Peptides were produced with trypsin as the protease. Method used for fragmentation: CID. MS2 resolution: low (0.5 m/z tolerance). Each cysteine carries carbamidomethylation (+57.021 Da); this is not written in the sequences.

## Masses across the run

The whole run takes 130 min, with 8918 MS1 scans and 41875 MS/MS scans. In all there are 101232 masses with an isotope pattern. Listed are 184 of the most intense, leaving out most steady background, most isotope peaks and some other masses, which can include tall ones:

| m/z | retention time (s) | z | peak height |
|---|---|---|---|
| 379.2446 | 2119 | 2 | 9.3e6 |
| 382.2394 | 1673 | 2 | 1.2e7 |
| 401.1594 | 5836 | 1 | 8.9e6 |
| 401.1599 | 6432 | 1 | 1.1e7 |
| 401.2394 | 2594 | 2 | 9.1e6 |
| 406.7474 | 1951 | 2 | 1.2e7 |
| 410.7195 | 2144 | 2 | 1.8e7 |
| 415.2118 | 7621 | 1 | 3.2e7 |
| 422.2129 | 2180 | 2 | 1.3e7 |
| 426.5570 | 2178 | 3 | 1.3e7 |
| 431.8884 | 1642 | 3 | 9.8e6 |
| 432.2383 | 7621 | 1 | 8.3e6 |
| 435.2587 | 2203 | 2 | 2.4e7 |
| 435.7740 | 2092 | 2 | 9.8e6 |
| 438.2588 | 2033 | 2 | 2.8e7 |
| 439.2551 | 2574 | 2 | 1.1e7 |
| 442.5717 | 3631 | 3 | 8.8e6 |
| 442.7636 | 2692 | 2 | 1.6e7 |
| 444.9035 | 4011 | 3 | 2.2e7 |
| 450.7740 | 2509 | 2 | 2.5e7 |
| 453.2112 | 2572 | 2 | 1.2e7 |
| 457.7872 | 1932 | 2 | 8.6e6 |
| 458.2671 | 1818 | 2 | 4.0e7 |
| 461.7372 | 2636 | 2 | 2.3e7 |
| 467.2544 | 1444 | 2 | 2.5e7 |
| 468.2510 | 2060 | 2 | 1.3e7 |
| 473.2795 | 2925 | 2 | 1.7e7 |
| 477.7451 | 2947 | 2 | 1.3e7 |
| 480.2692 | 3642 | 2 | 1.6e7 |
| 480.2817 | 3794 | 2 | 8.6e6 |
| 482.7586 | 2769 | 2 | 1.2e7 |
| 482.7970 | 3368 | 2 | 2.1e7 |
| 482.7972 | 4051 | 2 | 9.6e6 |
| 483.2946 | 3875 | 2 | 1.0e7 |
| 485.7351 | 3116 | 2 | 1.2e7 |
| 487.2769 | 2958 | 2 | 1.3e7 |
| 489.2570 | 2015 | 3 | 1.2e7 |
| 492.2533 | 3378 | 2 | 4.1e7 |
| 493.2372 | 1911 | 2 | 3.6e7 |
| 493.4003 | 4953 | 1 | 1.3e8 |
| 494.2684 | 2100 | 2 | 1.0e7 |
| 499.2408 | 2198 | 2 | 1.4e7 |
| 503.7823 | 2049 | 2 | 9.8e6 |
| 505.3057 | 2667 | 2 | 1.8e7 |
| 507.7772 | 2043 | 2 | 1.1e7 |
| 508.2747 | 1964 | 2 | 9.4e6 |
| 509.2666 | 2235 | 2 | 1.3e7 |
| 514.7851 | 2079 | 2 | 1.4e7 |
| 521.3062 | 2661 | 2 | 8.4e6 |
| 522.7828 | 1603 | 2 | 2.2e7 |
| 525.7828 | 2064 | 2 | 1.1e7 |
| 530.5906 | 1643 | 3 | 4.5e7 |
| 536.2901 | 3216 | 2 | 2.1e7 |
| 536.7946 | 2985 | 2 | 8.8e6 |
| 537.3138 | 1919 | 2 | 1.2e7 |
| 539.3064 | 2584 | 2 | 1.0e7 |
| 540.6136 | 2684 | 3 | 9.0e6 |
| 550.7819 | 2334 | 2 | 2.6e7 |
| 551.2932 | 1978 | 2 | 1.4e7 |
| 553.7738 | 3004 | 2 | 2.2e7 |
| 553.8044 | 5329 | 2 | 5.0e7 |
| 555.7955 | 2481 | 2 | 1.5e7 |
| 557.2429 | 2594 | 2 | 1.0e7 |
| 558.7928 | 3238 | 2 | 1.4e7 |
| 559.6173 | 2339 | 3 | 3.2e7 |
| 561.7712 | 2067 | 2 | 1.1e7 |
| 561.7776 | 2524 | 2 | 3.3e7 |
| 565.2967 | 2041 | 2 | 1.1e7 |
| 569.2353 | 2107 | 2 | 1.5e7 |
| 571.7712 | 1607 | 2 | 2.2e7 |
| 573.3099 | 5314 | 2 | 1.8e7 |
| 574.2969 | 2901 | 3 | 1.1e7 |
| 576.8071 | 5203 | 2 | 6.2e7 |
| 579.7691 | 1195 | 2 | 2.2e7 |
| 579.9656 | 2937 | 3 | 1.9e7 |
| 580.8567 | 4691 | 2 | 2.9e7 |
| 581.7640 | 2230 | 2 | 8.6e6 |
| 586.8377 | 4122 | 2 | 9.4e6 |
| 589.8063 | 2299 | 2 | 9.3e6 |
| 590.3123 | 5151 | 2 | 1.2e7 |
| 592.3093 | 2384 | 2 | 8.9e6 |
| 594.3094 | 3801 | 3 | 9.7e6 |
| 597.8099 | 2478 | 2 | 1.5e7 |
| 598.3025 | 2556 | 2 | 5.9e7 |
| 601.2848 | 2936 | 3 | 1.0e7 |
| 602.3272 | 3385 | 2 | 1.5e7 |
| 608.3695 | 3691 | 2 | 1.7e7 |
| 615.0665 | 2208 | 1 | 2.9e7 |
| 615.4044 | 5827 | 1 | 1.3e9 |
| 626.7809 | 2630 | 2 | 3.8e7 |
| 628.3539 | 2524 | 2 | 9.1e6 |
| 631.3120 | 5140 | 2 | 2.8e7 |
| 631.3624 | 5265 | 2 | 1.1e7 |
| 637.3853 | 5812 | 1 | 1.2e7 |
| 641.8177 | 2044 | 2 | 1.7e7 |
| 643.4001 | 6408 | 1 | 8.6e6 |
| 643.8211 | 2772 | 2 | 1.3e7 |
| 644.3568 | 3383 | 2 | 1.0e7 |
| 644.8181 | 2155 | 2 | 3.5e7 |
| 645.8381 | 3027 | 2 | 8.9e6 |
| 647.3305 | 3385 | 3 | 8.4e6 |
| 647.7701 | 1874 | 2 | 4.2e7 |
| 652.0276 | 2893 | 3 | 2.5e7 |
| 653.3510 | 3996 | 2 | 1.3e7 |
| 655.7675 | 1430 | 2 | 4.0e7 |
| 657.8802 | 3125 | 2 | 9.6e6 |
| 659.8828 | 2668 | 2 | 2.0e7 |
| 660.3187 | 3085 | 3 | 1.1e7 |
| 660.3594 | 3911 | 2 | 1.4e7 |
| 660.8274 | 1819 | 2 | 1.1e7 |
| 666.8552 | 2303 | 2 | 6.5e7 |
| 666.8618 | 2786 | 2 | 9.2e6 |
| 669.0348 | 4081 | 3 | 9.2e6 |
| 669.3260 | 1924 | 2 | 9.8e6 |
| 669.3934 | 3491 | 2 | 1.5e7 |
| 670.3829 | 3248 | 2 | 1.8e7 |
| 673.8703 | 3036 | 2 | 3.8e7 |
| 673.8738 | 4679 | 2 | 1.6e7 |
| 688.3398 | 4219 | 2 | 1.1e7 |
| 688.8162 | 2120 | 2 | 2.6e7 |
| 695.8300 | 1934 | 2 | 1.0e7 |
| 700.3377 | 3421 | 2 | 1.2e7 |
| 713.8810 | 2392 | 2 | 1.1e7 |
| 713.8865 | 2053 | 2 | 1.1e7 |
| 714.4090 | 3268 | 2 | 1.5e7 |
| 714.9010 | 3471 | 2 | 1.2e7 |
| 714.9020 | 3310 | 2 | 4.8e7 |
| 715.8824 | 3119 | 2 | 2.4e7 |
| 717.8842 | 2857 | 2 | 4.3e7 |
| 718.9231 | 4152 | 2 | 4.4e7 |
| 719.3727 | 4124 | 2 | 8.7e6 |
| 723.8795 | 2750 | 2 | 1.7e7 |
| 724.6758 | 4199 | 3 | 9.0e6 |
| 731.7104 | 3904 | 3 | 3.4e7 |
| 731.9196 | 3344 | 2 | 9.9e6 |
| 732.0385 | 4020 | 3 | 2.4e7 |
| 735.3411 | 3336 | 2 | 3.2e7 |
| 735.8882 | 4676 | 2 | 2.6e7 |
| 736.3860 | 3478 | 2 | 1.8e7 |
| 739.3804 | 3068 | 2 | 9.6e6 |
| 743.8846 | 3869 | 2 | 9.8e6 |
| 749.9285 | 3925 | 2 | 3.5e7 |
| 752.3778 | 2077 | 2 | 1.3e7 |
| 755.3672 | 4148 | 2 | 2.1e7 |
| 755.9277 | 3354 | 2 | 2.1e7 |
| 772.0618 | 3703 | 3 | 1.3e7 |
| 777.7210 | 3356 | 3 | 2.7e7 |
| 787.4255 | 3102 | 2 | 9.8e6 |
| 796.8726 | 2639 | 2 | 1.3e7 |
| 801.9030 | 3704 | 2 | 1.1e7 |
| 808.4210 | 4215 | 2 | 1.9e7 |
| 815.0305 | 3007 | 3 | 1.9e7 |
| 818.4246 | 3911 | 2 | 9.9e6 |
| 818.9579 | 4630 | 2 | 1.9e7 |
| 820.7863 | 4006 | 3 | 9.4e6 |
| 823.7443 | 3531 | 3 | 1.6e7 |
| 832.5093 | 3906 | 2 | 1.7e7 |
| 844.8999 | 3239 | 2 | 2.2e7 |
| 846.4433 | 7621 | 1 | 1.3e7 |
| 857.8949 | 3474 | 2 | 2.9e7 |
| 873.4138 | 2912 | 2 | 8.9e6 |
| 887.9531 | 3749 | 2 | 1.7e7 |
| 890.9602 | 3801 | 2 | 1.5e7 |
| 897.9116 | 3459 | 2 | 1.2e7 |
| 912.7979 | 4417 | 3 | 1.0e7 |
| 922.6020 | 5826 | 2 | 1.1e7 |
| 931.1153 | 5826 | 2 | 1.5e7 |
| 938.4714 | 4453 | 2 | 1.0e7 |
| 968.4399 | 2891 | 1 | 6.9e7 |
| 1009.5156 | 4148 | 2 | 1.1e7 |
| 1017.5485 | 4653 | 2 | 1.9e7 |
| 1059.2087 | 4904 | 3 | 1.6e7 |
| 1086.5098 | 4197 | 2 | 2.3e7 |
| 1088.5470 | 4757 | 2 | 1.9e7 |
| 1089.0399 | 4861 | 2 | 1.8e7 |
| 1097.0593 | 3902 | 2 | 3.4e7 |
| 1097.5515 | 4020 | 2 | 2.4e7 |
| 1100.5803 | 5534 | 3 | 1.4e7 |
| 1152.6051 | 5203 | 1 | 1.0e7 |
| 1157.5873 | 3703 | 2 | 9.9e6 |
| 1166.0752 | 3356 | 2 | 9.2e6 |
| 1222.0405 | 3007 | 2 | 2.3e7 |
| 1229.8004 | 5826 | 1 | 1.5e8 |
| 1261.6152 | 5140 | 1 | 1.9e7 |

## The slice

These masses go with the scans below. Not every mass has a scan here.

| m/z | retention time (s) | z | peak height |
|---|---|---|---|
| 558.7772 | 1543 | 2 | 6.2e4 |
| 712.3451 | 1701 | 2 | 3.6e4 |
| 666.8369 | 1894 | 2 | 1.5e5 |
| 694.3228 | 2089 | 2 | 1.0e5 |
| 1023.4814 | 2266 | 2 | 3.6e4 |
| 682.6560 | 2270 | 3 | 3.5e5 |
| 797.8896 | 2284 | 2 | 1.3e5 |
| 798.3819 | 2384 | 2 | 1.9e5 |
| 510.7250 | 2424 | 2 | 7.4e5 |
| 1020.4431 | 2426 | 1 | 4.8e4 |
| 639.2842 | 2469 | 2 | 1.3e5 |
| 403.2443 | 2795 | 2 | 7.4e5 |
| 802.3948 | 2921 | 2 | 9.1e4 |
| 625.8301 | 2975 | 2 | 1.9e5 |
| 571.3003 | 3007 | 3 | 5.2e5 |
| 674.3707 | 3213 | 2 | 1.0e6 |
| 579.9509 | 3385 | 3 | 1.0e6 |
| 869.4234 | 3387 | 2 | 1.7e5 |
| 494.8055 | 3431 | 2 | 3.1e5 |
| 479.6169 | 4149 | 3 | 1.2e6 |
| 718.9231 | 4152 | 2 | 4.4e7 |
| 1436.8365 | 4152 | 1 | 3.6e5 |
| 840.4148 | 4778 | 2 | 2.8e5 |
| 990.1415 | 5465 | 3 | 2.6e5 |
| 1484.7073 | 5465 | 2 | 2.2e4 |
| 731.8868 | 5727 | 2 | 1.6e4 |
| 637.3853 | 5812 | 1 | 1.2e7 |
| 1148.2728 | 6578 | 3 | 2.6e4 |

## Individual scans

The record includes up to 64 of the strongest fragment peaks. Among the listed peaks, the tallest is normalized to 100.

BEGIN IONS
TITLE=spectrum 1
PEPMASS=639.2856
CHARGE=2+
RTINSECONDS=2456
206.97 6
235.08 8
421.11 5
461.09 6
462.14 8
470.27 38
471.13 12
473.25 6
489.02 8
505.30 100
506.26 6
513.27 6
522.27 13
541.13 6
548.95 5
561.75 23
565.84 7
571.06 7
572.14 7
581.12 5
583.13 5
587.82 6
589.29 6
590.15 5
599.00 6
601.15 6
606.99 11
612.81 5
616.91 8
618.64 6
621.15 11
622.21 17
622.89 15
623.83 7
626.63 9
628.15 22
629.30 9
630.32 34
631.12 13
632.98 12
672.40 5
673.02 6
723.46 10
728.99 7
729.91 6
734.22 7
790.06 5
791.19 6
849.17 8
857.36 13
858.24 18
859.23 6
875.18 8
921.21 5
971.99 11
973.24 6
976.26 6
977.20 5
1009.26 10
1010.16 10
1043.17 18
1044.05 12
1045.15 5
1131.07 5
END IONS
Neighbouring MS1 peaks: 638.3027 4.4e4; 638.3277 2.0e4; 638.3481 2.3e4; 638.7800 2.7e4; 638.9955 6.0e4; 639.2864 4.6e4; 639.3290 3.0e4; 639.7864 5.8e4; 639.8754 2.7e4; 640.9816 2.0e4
Sequence: no reliable match

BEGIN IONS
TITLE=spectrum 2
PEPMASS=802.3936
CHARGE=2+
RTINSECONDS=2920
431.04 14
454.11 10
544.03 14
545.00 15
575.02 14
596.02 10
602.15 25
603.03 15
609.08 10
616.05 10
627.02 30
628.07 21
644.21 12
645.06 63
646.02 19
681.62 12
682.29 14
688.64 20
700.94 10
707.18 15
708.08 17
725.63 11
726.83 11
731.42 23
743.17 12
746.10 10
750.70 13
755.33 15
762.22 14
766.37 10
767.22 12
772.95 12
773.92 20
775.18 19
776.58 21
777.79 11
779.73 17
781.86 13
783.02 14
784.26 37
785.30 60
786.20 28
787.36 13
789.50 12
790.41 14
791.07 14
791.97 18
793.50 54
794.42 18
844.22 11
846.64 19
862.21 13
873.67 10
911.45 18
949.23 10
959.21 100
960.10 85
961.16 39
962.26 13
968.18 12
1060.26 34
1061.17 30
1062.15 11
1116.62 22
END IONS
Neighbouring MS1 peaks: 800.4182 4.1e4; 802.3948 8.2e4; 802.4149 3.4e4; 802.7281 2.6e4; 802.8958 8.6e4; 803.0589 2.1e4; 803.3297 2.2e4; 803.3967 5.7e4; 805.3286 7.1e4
Sequence: SDLDLTPSSDGEVIR
Conf.: 0.70
Fragment matches:
775.18: y7
862.21: y8 +S
959.21: y9 +P
1060.26: y10 +T
431.04: b4
544.03: b5 +L
645.06: b6 +T
627.02: b6-H2O
793.50: precursor-H2O 2+
646.02: b6 13C

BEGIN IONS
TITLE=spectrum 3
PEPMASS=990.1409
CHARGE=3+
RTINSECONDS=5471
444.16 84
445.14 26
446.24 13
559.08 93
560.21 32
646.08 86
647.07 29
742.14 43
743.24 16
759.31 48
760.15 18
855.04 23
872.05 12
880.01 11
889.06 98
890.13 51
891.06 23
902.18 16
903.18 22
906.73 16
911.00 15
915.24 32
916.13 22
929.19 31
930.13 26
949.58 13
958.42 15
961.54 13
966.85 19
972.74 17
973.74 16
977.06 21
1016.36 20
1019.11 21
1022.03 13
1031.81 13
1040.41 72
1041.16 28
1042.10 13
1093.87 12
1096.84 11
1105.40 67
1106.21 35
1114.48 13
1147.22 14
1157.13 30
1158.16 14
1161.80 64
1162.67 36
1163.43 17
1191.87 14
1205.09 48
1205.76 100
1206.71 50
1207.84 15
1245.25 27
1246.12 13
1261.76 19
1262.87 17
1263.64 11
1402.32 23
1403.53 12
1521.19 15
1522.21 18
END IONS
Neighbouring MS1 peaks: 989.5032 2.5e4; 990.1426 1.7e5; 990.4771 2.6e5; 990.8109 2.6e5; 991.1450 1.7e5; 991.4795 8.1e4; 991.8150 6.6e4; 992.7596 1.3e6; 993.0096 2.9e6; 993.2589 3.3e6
Sequence: TASGEPGAAFPGNPFDFSAMSGLLSDPSIK
Conf.: 0.90
Fragment matches:
444.16: y4
559.08: y5 +D
646.08: y6 +S
759.31: y7 +L
929.19: y9 +GL
1016.36: y10 +S
1147.22: y11 +M
906.73: y17 2+
1040.41: y20 2+ +PGN
1261.76: y25 2+
742.14: b9
889.06: b10 +F
1157.13: b13 +PGN
977.06: b20 2+
1105.40: b23 2+ +SGL
1161.80: b24 2+ +L
1205.76: b25 2+ +S
902.18: b19-H2O 2+
445.14: y4 13C
560.21: y5 13C
647.07: y6 13C
743.24: b9 13C
760.15: y7 13C
890.13: b10 13C
1158.16: b13 13C

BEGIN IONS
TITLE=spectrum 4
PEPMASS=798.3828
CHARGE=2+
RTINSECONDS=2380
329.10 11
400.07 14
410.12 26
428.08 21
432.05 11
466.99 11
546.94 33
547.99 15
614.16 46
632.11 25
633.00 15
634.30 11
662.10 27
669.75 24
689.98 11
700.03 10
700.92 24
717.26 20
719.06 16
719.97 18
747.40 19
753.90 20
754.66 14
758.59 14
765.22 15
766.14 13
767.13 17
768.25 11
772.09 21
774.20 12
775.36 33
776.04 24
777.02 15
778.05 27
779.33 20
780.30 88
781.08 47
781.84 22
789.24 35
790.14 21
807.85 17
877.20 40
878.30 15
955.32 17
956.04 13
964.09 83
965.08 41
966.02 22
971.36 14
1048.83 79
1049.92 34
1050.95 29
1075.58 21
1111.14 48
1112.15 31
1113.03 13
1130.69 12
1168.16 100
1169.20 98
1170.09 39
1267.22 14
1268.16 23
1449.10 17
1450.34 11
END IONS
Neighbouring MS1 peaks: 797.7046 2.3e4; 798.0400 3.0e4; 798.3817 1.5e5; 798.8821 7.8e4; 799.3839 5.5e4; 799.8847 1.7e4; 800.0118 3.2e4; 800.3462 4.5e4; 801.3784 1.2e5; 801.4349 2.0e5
Sequence: GTVAVGFSTNDN[+0.9840]GEVK
Conf.: 0.95
Fragment matches:
432.05: y4
546.94: y5 +N[+0.9840]
662.10: y6 +D
776.04: y7 +N
877.20: y8 +T
964.09: y9 +S
1111.14: y10 +F
1168.16: y11 +G
1267.22: y12 +V
634.30: y12 2+
669.75: y13 2+ +A
329.10: b4
428.08: b5 +V
632.11: b7 +GF
719.06: b8 +S
410.12: b5-H2O
466.99: b6-H2O
614.16: b7-H2O
400.07: a5
789.24: precursor-H2O 2+
547.99: y5 13C
777.02: y7 13C
878.30: y8 13C
965.08: y9 13C
1112.15: y10 13C

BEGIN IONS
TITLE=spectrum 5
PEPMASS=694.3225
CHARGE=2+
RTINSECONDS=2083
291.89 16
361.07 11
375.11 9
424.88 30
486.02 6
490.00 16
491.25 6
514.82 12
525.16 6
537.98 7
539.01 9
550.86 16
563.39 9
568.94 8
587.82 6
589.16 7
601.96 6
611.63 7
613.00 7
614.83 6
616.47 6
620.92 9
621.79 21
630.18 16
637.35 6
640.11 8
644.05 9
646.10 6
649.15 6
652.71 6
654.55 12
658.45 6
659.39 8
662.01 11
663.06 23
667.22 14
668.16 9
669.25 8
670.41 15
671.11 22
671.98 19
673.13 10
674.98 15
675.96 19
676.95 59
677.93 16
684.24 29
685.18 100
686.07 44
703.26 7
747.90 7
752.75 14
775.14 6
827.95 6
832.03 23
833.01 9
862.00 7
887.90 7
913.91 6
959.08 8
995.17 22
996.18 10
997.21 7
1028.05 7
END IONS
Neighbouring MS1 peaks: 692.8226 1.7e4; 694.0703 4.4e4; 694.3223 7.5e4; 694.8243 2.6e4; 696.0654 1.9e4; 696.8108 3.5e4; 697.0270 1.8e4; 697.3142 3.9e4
Sequence: AGTYYENVEVDK
Conf.: 0.99
Fragment matches:
361.07: y3 +VDK
490.00: y4 +E
589.16: y5 +V
703.26: y6 +N
832.03: y7 +E
995.17: y8 +Y
630.18: y10 2+ +TY
375.11: b4-H2O
537.98: b5-H2O
685.18: precursor-H2O 2+
833.01: y7 13C
996.18: y8 13C

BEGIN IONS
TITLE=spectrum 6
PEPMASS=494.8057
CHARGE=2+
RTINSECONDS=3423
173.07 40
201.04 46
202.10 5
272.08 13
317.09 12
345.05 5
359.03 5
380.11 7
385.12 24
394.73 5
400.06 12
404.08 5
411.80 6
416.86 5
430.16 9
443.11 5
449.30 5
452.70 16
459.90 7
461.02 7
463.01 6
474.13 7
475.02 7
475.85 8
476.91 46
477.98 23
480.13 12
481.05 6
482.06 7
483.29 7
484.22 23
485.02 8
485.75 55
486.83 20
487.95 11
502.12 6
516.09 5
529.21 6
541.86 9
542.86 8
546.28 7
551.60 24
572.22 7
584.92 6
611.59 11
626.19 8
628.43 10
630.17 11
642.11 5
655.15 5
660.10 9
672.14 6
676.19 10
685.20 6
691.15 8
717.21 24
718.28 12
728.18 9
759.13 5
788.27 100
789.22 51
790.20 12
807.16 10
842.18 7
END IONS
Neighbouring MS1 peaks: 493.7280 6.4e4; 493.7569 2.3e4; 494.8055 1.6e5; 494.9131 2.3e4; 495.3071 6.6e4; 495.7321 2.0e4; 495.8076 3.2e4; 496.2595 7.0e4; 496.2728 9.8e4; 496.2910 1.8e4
Sequence: SLASTVLGLK
Conf.: 0.99
Fragment matches:
317.09: y3 +GLK
430.16: y4 +L
529.21: y5 +V
630.17: y6 +T
717.21: y7 +S
788.27: y8 +A
201.04: b2 +SL
272.08: b3 +A
359.03: b4 +S
672.14: b7 +TVL
173.07: a2
485.75: precursor-H2O 2+
718.28: y7 13C
789.22: y8 13C

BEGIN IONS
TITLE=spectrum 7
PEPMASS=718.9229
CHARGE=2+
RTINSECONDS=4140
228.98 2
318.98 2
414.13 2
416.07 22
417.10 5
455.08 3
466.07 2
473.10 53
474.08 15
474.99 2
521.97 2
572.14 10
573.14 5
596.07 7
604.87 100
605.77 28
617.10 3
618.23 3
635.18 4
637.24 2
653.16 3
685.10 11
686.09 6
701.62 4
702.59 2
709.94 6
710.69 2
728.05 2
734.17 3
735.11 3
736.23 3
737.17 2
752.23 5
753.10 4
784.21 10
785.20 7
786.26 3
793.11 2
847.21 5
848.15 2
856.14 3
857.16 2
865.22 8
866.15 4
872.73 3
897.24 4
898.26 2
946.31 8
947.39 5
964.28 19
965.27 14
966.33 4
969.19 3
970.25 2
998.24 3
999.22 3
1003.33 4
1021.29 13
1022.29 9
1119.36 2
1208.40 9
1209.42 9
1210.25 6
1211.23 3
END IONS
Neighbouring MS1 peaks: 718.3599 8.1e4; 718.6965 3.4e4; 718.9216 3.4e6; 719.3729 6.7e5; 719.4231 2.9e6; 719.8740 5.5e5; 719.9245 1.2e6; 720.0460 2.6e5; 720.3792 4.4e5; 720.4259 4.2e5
Sequence: EVPLTLVLVGPDGK
Conf.: 0.99
Fragment matches:
318.98: y3 +DGK
416.07: y4 +P
473.10: y5 +G
572.14: y6 +V
685.10: y7 +L
784.21: y8 +V
897.24: y9 +L
998.24: y10 +T
1208.40: y12 +PL
604.87: y12 2+
653.16: b6
752.23: b7 +V
865.22: b8 +L
964.28: b9 +V
1021.29: b10 +G
455.08: y5-H2O
521.97: b5-H2O
635.18: b6-H2O
734.17: b7-H2O
847.21: b8-H2O
946.31: b9-H2O
1003.33: b10-H2O
417.10: y4 13C
474.08: y5 13C
573.14: y6 13C
686.09: y7 13C
848.15: b8-H2O 13C
866.15: b8 13C
898.26: y9 13C
947.39: b9-H2O 13C
965.27: b9 13C
1022.29: b10 13C

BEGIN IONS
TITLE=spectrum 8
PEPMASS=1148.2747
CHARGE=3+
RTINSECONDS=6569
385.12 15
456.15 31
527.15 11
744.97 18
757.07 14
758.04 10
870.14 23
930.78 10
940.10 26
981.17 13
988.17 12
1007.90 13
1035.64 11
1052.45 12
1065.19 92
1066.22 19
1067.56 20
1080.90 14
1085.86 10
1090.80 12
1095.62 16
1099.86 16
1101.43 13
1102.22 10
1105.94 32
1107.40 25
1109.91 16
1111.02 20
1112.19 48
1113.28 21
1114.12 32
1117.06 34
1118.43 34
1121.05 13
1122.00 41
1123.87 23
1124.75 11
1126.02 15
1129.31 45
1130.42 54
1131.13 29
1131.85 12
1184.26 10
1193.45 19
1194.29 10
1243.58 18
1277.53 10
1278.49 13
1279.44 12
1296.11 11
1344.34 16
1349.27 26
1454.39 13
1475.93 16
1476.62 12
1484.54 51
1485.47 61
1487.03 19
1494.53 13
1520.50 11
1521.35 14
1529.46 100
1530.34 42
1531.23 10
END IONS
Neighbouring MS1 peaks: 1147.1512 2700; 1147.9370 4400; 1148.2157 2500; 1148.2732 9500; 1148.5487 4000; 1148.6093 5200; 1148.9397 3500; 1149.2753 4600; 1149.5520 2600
Sequence: AIEGVFQPGQTCLIVEDLVTSGASVLETAAPLR picked at isotope +1
Conf.: 0.70
Other candidates: DQIGSFYYFPSLAFHKAAGAFGGIRILSRPR - 0.10
More than one peptide fits the precursor and some of the fragments.
Fragment matches under the best match:
385.12: y3 +PLR
456.15: y4 +A
527.15: y5 +A
1349.27: y26 2+
1487.03: y28 2+ +FQ
1035.64: b19 2+
1129.31: b21 2+ +TS
1193.45: b23 2+ +GA
1529.46: b30 2+
1520.50: b30-H2O 2+

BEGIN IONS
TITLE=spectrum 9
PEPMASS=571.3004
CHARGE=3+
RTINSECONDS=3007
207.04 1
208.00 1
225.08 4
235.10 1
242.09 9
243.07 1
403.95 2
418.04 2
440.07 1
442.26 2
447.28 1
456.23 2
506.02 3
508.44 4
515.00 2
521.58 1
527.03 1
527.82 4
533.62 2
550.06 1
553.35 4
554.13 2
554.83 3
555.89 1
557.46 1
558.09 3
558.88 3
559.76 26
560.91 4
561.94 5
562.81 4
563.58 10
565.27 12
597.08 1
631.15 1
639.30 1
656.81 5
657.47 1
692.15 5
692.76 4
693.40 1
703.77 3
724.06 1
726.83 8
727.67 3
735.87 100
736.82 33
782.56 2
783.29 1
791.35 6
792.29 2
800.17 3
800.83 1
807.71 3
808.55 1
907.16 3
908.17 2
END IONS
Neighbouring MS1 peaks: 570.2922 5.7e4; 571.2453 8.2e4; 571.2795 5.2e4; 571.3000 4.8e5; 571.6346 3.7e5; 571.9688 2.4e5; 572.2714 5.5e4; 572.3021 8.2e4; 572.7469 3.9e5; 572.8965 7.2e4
Sequence: LQSASSVEEALEIAHK
Conf.: 0.99
Fragment matches:
656.81: y12 2+
735.87: y14 2+ +SA
800.17: y15 2+ +Q
242.09: b2 +LQ
225.08: b2-NH3
565.27: precursor-H2O 3+

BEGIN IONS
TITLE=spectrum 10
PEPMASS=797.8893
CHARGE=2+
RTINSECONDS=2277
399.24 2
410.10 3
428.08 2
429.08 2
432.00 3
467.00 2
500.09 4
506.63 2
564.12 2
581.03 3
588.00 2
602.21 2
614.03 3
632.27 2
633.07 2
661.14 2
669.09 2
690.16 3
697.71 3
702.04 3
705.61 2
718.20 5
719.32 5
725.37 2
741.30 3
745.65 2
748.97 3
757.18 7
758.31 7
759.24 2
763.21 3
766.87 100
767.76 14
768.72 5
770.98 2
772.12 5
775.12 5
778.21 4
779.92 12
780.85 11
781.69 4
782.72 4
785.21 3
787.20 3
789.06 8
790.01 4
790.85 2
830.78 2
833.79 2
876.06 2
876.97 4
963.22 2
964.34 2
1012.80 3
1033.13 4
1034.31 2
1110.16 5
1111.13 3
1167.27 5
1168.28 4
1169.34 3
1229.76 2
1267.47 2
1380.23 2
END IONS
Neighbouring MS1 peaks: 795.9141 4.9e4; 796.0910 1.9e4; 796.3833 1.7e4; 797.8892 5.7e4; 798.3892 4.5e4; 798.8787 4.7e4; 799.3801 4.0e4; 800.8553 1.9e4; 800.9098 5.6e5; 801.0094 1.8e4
Compared with scan 4, the neutral mass is about 0.99 Da lighter. Shared peaks include that scan's b5, b7 and y4.
Sequence: GTVAVGFSTNDNGEVK
Conf.: 0.90
Fragment matches:
432.00: y4
661.14: y6 +DN
775.12: y7 +N
963.22: y9 +ST
1167.27: y11 +GF
428.08: b5
632.27: b7 +GF
757.18: y7-H2O
410.10: b5-H2O
467.00: b6-H2O
614.03: b7-H2O
1168.28: y11 13C

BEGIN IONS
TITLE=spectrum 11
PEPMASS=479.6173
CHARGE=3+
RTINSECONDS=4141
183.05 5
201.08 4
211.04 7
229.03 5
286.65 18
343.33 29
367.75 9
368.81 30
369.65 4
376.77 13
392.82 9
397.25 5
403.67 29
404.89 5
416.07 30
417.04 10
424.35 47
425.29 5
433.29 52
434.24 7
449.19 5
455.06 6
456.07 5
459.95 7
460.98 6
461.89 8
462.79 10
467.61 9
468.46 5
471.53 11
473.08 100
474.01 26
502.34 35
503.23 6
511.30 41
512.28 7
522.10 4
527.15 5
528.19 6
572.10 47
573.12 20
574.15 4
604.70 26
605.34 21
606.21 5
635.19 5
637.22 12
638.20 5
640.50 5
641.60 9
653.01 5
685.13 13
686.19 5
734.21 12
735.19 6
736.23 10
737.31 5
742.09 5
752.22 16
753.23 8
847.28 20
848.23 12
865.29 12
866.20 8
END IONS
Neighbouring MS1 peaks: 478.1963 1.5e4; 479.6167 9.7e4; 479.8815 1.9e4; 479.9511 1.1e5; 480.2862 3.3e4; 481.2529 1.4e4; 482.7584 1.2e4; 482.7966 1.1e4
Same neutral mass as scan 7, in a different charge state and at about the same time. The peaks in common include that scan's b7, b8, y4, y5, y6, y7 and y12 2+.
Sequence: EVPLTLVLVGPDGK
Conf.: 0.99
Fragment matches:
416.07: y4
473.08: y5 +G
572.10: y6 +V
286.65: y6 2+
685.13: y7 +L
343.33: y7 2+
392.82: y8 2+ +V
449.19: y9 2+ +L
604.70: y12 2+ +PLT
229.03: b2 +EV
752.22: b7
376.77: b7 2+
865.29: b8 +L
433.29: b8 2+
511.30: b10 2+ +VG
455.06: y5-H2O
522.10: b5-H2O
635.19: b6-H2O
734.21: b7-H2O
367.75: b7-H2O 2+
424.35: b8-H2O 2+
502.34: b10-H2O 2+
417.04: y4 13C
474.01: y5 13C
573.12: y6 13C
686.19: y7 13C
735.19: b7-H2O 13C
753.23: b7 13C
866.20: b8 13C

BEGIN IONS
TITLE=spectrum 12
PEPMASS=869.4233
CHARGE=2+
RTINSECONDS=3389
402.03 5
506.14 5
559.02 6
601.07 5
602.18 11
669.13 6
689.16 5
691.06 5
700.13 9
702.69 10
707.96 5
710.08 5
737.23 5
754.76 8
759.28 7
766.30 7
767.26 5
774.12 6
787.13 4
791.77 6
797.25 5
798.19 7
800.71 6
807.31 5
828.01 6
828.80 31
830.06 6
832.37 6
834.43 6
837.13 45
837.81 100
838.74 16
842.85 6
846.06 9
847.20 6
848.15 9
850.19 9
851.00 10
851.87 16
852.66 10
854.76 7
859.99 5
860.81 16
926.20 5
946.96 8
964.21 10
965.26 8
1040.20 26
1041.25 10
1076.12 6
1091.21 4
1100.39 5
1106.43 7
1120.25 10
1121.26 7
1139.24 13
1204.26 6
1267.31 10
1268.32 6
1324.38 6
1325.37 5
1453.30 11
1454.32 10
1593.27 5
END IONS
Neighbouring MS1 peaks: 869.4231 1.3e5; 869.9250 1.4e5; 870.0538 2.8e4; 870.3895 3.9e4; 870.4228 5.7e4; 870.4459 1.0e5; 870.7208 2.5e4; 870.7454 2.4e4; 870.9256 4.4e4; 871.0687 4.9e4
Sequence: HM[+15.9949]EGFGVNTFSLINR
Conf.: 0.90
Fragment matches:
402.03: y3 +INR
602.18: y5 +SL
850.19: y7 +TF
964.21: y8 +N
1120.25: y10 +GV
1267.31: y11 +F
1324.38: y12 +G
1453.30: y13 +E
800.71: y14 2+ +M[+15.9949]
774.12: b7
965.26: y8 13C
1121.26: y10 13C
1268.32: y11 13C
1325.37: y12 13C
1454.32: y13 13C

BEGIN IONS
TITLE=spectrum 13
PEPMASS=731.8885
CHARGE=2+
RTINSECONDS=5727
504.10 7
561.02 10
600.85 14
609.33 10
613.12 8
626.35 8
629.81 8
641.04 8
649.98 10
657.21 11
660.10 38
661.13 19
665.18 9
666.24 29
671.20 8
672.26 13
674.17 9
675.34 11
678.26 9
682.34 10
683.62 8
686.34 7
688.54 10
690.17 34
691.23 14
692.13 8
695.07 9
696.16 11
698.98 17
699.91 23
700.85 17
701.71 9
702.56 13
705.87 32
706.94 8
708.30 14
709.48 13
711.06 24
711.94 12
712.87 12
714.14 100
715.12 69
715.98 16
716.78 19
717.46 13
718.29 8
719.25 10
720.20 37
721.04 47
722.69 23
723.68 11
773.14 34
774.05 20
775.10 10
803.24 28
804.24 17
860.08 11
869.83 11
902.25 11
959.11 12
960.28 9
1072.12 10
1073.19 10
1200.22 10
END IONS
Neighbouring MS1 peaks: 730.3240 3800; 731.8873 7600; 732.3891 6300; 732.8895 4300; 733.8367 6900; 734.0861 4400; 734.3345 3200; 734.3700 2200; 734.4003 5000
Sequence: DKDAMVLSVLQML
Conf.: 0.99
Fragment matches:
504.10: y4
690.17: y6 +SV
803.24: y7 +L
902.25: y8 +V
561.02: b5
660.10: b6 +V
773.14: b7 +L
860.08: b8 +S
959.11: b9 +V
722.69: precursor-H2O 2+
661.13: b6 13C
691.23: y6 13C
774.05: b7 13C
804.24: y7 13C
960.28: b9 13C

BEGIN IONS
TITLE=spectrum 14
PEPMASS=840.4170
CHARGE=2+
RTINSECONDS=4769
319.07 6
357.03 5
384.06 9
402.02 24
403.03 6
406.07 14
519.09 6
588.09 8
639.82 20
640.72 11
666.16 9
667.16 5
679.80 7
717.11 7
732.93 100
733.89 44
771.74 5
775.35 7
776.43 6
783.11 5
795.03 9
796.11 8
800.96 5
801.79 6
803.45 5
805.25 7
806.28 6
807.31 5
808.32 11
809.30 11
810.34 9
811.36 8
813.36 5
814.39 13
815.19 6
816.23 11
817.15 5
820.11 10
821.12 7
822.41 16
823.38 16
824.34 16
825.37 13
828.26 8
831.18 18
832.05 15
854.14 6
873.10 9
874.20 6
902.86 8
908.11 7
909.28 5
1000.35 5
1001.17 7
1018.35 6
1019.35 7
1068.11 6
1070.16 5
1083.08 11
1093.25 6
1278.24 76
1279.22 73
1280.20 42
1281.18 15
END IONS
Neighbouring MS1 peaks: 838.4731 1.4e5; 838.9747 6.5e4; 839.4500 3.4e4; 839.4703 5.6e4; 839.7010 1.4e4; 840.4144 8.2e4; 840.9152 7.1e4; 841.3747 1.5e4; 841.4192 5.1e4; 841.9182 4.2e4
Sequence: NTWPLCLEFLSSGR
Conf.: 0.99
Fragment matches:
319.07: y3 +SGR
406.07: y4 +S
519.09: y5 +L
666.16: y6 +F
795.03: y7 +E
1278.24: y11
639.82: y11 2+
732.93: y12 2+ +W
402.02: b3 +NTW
384.06: b3-H2O
831.18: precursor-H2O 2+
403.03: b3 13C
667.16: y6 13C
1279.22: y11 13C

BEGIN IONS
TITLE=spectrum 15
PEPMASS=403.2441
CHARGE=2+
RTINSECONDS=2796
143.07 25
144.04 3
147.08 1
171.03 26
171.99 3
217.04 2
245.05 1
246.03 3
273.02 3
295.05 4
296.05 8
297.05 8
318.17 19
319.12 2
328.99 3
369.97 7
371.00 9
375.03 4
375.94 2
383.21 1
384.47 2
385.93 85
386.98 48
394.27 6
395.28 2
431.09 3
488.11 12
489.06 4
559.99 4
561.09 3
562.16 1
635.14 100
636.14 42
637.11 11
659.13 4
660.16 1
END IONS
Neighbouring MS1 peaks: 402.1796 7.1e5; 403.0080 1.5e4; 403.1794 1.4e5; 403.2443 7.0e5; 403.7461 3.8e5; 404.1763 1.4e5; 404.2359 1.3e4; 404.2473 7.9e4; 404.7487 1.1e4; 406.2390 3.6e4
Sequence: GIFLEVK
Conf.: 0.70
Other candidates: GLFIIDK - 0.05
More than one peptide fits the precursor and some of the fragments.
Fragment matches under the best match:
246.03: y2 +VK
375.03: y3 +E
488.11: y4 +L
635.14: y5 +F
171.03: b2 +GI
431.09: b4 +FL
559.99: b5 +E
659.13: b6 +V
143.07: a2
318.17: b3 or y5 2+
489.06: y4 13C
636.14: y5 13C
660.16: b6 13C

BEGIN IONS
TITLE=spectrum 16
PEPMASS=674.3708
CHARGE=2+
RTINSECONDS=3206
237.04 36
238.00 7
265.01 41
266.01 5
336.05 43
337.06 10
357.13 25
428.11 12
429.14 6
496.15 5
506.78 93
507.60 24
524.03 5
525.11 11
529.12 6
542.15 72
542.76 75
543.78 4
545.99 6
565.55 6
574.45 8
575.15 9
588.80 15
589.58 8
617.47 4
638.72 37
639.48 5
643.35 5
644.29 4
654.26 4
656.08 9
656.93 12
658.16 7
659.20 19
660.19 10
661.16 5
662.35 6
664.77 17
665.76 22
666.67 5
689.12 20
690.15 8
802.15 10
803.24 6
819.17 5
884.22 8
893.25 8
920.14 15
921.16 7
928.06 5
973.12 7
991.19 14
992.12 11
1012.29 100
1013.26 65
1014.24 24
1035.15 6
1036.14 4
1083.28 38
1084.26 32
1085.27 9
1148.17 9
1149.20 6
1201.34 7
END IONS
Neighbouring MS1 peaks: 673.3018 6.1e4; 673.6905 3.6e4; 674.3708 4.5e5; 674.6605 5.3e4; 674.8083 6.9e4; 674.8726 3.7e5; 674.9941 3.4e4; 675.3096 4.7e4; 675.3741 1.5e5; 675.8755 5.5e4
Sequence: TYAPLLCTAPIK
Conf.: 0.99
Fragment matches:
357.13: y3 +PIK
428.11: y4 +A
529.12: y5 +T
689.12: y6 +C
802.15: y7 +L
1012.29: y9 +PL
506.78: y9 2+
1083.28: y10 +A
542.76: y10 2+
265.01: b2 +TY
336.05: b3 +A
545.99: b5 +PL
659.20: b6 +L
819.17: b7 +C
920.14: b8 +T
991.19: b9 +A
1201.34: b11 +PI
237.04: a2
660.19: b6 13C
690.15: y6 13C
803.24: y7 13C
921.16: b8 13C
1013.26: y9 13C
1084.26: y10 13C

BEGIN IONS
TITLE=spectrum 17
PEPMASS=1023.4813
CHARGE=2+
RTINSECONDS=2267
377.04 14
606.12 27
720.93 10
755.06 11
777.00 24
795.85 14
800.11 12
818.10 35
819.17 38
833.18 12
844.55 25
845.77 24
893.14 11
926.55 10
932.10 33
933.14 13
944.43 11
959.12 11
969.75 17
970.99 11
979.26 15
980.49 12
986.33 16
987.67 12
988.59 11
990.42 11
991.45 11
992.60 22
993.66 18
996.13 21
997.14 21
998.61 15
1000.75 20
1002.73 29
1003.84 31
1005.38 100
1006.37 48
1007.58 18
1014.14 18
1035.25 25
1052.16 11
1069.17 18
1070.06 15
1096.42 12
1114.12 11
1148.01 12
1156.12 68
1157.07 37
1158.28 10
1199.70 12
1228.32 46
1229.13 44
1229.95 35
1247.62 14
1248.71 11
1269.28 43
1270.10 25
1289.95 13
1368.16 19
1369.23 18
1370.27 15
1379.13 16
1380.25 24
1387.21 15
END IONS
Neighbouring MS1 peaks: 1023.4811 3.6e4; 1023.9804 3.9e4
Sequence: ASGDYAIVISHNPDNDTTR
Conf.: 0.99
Fragment matches:
377.04: y3 +TTR
606.12: y5 +ND
720.93: y6 +D
818.10: y7 +P
932.10: y8 +N
1069.17: y9 +H
1156.12: y10 +S
1269.28: y11 +I
944.43: y17 2+
987.67: y18 2+ +S
777.00: b8
1114.12: b11 +ISH
1228.32: b12 +N
800.11: y7-H2O
1052.16: y9-NH3
959.12: b10-H2O
1096.42: b11-H2O
1014.14: precursor-H2O 2+
933.14: y8 13C
1070.06: y9 13C
1157.07: y10 13C
1229.13: b12 13C
1270.10: y11 13C

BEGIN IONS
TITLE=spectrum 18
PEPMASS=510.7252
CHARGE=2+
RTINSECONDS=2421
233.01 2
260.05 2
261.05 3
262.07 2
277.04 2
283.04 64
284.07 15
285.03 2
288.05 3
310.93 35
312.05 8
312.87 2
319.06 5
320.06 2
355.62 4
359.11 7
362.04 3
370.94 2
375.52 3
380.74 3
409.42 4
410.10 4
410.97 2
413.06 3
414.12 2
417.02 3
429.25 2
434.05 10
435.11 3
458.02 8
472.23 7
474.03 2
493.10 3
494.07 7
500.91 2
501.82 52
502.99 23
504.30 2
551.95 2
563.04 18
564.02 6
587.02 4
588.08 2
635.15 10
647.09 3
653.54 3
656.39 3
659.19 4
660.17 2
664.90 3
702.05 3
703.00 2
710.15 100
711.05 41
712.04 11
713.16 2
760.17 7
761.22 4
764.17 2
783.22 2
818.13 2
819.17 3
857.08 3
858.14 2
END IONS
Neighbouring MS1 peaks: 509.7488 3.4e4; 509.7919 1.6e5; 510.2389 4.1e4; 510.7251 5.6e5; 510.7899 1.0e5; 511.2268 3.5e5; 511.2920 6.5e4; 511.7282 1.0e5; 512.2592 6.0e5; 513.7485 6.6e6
Sequence: YFFEDGSR
Conf.: 0.99
Fragment matches:
319.06: y3 +GSR
434.05: y4 +D
563.04: y5 +E
710.15: y6 +F
310.93: b2 +YF
458.02: b3 +F
587.02: b4 +E
702.05: b5 +D
417.02: y4-NH3
283.04: a2
501.82: precursor-H2O 2+
435.11: y4 13C
564.02: y5 13C
588.08: b4 13C
711.05: y6 13C

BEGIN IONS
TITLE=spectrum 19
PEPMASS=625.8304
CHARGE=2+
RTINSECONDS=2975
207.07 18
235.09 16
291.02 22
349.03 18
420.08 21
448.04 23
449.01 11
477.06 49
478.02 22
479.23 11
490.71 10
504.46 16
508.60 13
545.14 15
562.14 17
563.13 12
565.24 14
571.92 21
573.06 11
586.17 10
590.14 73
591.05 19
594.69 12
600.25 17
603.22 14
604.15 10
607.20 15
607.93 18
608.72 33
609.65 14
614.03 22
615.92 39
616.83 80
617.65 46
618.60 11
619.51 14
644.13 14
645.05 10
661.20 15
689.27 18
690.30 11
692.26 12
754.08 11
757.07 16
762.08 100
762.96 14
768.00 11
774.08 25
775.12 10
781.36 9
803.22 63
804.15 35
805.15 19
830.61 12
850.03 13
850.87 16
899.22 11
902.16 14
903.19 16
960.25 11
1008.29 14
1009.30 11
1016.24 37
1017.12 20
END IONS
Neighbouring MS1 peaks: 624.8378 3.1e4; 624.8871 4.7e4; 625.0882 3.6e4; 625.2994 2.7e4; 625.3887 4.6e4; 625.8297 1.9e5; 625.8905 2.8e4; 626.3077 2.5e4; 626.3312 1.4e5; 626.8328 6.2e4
Sequence: YANVNVIWSGK
Conf.: 0.99
Fragment matches:
291.02: y3 +SGK
477.06: y4 +W
590.14: y5 +I
689.27: y6 +V
803.22: y7 +N
1016.24: y9 +NV
508.60: y9 2+
235.09: b2 +YA
349.03: b3 +N
448.04: b4 +V
562.14: b5 +N
661.20: b6 +V
960.25: b8 +IW
644.13: b6-NH3
420.08: a4
616.83: precursor-H2O 2+
478.02: y4 13C
591.05: y5 13C
804.15: y7 13C
1017.12: y9 13C

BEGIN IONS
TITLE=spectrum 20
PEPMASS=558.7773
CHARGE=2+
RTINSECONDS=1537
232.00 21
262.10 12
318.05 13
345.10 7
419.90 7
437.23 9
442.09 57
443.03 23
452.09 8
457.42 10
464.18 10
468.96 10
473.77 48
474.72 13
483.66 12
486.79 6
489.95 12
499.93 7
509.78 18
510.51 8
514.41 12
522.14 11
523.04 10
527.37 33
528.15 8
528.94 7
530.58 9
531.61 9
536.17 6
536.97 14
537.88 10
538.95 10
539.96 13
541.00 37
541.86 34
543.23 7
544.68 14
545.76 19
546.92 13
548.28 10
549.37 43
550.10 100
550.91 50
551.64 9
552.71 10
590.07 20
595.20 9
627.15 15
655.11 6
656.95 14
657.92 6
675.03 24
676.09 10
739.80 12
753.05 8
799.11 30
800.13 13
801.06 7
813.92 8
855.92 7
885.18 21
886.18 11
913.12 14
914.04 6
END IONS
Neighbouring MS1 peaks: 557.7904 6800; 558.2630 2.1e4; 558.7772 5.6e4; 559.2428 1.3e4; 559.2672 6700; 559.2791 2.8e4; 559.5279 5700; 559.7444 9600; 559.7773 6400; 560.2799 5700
Sequence: GLM[+15.9949]GDGQPIGR
Conf.: 0.99
Fragment matches:
232.00: y2 +GR
345.10: y3 +I
442.09: y4 +P
627.15: y6 +GQ
799.11: y8 +GD
473.77: y9 2+ +M[+15.9949]
318.05: b3 +GLM[+15.9949]
489.95: b5 +GD
675.03: b7 +GQ
885.18: b9 +PI
549.37: precursor-H2O 2+
443.03: y4 13C
676.09: b7 13C
800.13: y8 13C
886.18: b9 13C

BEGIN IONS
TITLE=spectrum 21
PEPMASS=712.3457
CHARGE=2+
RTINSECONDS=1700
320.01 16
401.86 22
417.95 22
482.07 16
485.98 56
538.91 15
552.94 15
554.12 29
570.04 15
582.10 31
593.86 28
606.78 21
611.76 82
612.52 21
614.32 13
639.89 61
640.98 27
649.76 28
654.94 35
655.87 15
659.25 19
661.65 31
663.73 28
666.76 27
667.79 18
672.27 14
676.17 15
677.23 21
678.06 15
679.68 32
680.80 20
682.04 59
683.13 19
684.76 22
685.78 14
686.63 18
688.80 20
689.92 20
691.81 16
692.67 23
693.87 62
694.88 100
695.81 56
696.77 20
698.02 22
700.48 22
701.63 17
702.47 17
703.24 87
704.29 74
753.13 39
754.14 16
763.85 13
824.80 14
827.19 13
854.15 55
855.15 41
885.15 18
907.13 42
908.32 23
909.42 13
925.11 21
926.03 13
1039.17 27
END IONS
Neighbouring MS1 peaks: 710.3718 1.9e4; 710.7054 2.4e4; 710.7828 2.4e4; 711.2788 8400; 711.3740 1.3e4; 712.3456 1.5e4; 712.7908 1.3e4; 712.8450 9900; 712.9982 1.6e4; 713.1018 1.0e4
Sequence: LEAANATAQSYER
Conf.: 0.99
Fragment matches:
554.12: y4
682.04: y5 +Q
753.13: y6 +A
854.15: y7 +T
925.11: y8 +A
1039.17: y9 +N
570.04: b6
482.07: b5-NH3
703.24: precursor-H2O 2+
683.13: y5 13C
754.14: y6 13C
926.03: y8 13C

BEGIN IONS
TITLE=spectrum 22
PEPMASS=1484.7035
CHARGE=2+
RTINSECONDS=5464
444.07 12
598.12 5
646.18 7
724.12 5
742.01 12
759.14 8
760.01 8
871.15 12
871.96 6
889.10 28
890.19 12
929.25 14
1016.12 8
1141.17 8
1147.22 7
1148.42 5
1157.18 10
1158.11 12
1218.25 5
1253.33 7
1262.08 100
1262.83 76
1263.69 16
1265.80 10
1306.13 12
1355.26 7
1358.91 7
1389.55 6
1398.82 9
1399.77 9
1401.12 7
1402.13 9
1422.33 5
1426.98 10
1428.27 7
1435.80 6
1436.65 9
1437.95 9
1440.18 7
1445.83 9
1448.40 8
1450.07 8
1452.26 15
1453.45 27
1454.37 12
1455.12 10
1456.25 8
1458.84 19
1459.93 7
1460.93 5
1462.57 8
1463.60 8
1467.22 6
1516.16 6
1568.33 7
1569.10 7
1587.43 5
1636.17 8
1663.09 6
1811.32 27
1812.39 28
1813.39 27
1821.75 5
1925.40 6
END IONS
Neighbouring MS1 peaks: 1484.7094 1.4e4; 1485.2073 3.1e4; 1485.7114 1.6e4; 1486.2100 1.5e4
The same neutral mass as scan 3, at another charge and at about the same time. The peaks in common include scan 3's b13, y4, y6, y7, y9, y10, y11 and y25 2+.
Sequence: TASGEPGAAFPGNPFDFSAMSGLLSDPSIK
Conf.: 0.99
Fragment matches:
444.07: y4
646.18: y6 +SD
759.14: y7 +L
929.25: y9 +GL
1016.12: y10 +S
1147.22: y11 +M
1218.25: y12 +A
1452.26: y14 +FS
1262.08: y25 2+
1398.82: y28 2+ +SGE
742.01: b9
889.10: b10 +F
1157.18: b13 +PGN
1821.75: b19
1389.55: y28-H2O 2+
724.12: b9-H2O
871.15: b10-H2O
871.96: b10-H2O 13C
890.19: b10 13C
1148.42: y11 13C

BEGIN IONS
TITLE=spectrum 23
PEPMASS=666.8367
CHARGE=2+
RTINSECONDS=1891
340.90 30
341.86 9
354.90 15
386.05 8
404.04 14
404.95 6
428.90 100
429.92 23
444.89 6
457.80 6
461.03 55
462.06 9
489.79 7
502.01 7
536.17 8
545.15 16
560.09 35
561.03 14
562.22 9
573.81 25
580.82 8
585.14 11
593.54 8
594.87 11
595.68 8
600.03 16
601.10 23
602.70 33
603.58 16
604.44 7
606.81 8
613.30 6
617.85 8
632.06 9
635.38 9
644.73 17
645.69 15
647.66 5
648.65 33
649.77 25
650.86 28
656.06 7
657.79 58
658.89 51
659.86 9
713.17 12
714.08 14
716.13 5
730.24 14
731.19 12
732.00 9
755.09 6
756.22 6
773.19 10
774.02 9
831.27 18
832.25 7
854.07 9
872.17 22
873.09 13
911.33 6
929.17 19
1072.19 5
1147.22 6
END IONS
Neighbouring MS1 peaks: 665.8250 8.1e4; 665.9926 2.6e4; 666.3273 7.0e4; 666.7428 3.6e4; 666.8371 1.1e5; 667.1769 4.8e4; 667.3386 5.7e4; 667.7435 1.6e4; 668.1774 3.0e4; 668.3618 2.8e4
Sequence: SVEDATAVVGEQK
Conf.: 0.99
Fragment matches:
404.04: y3 +EQK
461.03: y4 +G
560.09: y5 +V
730.24: y7 +AV
831.27: y8 +T
573.81: y11 2+ +EDA
502.01: b5
773.19: b8 +TAV
872.17: b9 +V
929.17: b10 +G
386.05: y3-H2O
713.17: y7-NH3
585.14: b6-H2O
656.06: b7-H2O
755.09: b8-H2O
911.33: b10-H2O
657.79: precursor-H2O 2+
462.06: y4 13C
561.03: y5 13C
832.25: y8 13C
873.09: b9 13C

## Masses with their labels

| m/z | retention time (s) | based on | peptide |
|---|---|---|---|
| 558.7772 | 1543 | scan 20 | GLM[+15.9949]GDGQPIGR |
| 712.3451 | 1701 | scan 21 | LEAANATAQSYER |
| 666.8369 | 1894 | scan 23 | SVEDATAVVGEQK |
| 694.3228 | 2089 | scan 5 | AGTYYENVEVDK |
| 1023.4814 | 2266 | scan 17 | ASGDYAIVISHNPDNDTTR |
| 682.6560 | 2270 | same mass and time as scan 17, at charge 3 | ASGDYAIVISHNPDNDTTR |
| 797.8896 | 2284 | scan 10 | GTVAVGFSTNDNGEVK |
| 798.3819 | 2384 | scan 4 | GTVAVGFSTNDN[+0.9840]GEVK |
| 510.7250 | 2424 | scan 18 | YFFEDGSR |
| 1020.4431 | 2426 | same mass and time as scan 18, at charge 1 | YFFEDGSR |
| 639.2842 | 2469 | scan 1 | no label |
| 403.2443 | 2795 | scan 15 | GIFLEVK (uncertain) |
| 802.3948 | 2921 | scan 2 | SDLDLTPSSDGEVIR (uncertain) |
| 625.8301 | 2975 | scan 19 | YANVNVIWSGK |
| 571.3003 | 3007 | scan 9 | LQSASSVEEALEIAHK |
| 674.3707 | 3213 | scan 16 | TYAPLLCTAPIK |
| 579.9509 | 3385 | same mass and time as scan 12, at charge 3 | HM[+15.9949]EGFGVNTFSLINR |
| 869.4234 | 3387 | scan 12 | HM[+15.9949]EGFGVNTFSLINR |
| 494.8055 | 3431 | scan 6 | SLASTVLGLK |
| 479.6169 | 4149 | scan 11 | EVPLTLVLVGPDGK |
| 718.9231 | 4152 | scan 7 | EVPLTLVLVGPDGK |
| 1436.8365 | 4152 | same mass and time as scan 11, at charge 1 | EVPLTLVLVGPDGK |
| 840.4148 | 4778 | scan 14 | NTWPLCLEFLSSGR |
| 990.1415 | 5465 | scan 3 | TASGEPGAAFPGNPFDFSAMSGLLSDPSIK |
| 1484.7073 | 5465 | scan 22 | TASGEPGAAFPGNPFDFSAMSGLLSDPSIK |
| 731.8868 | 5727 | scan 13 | DKDAMVLSVLQML |
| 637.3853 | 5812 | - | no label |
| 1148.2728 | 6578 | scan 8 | AIEGVFQPGQTCLIVEDLVTSGASVLETAAPLR picked at isotope +1 (uncertain) |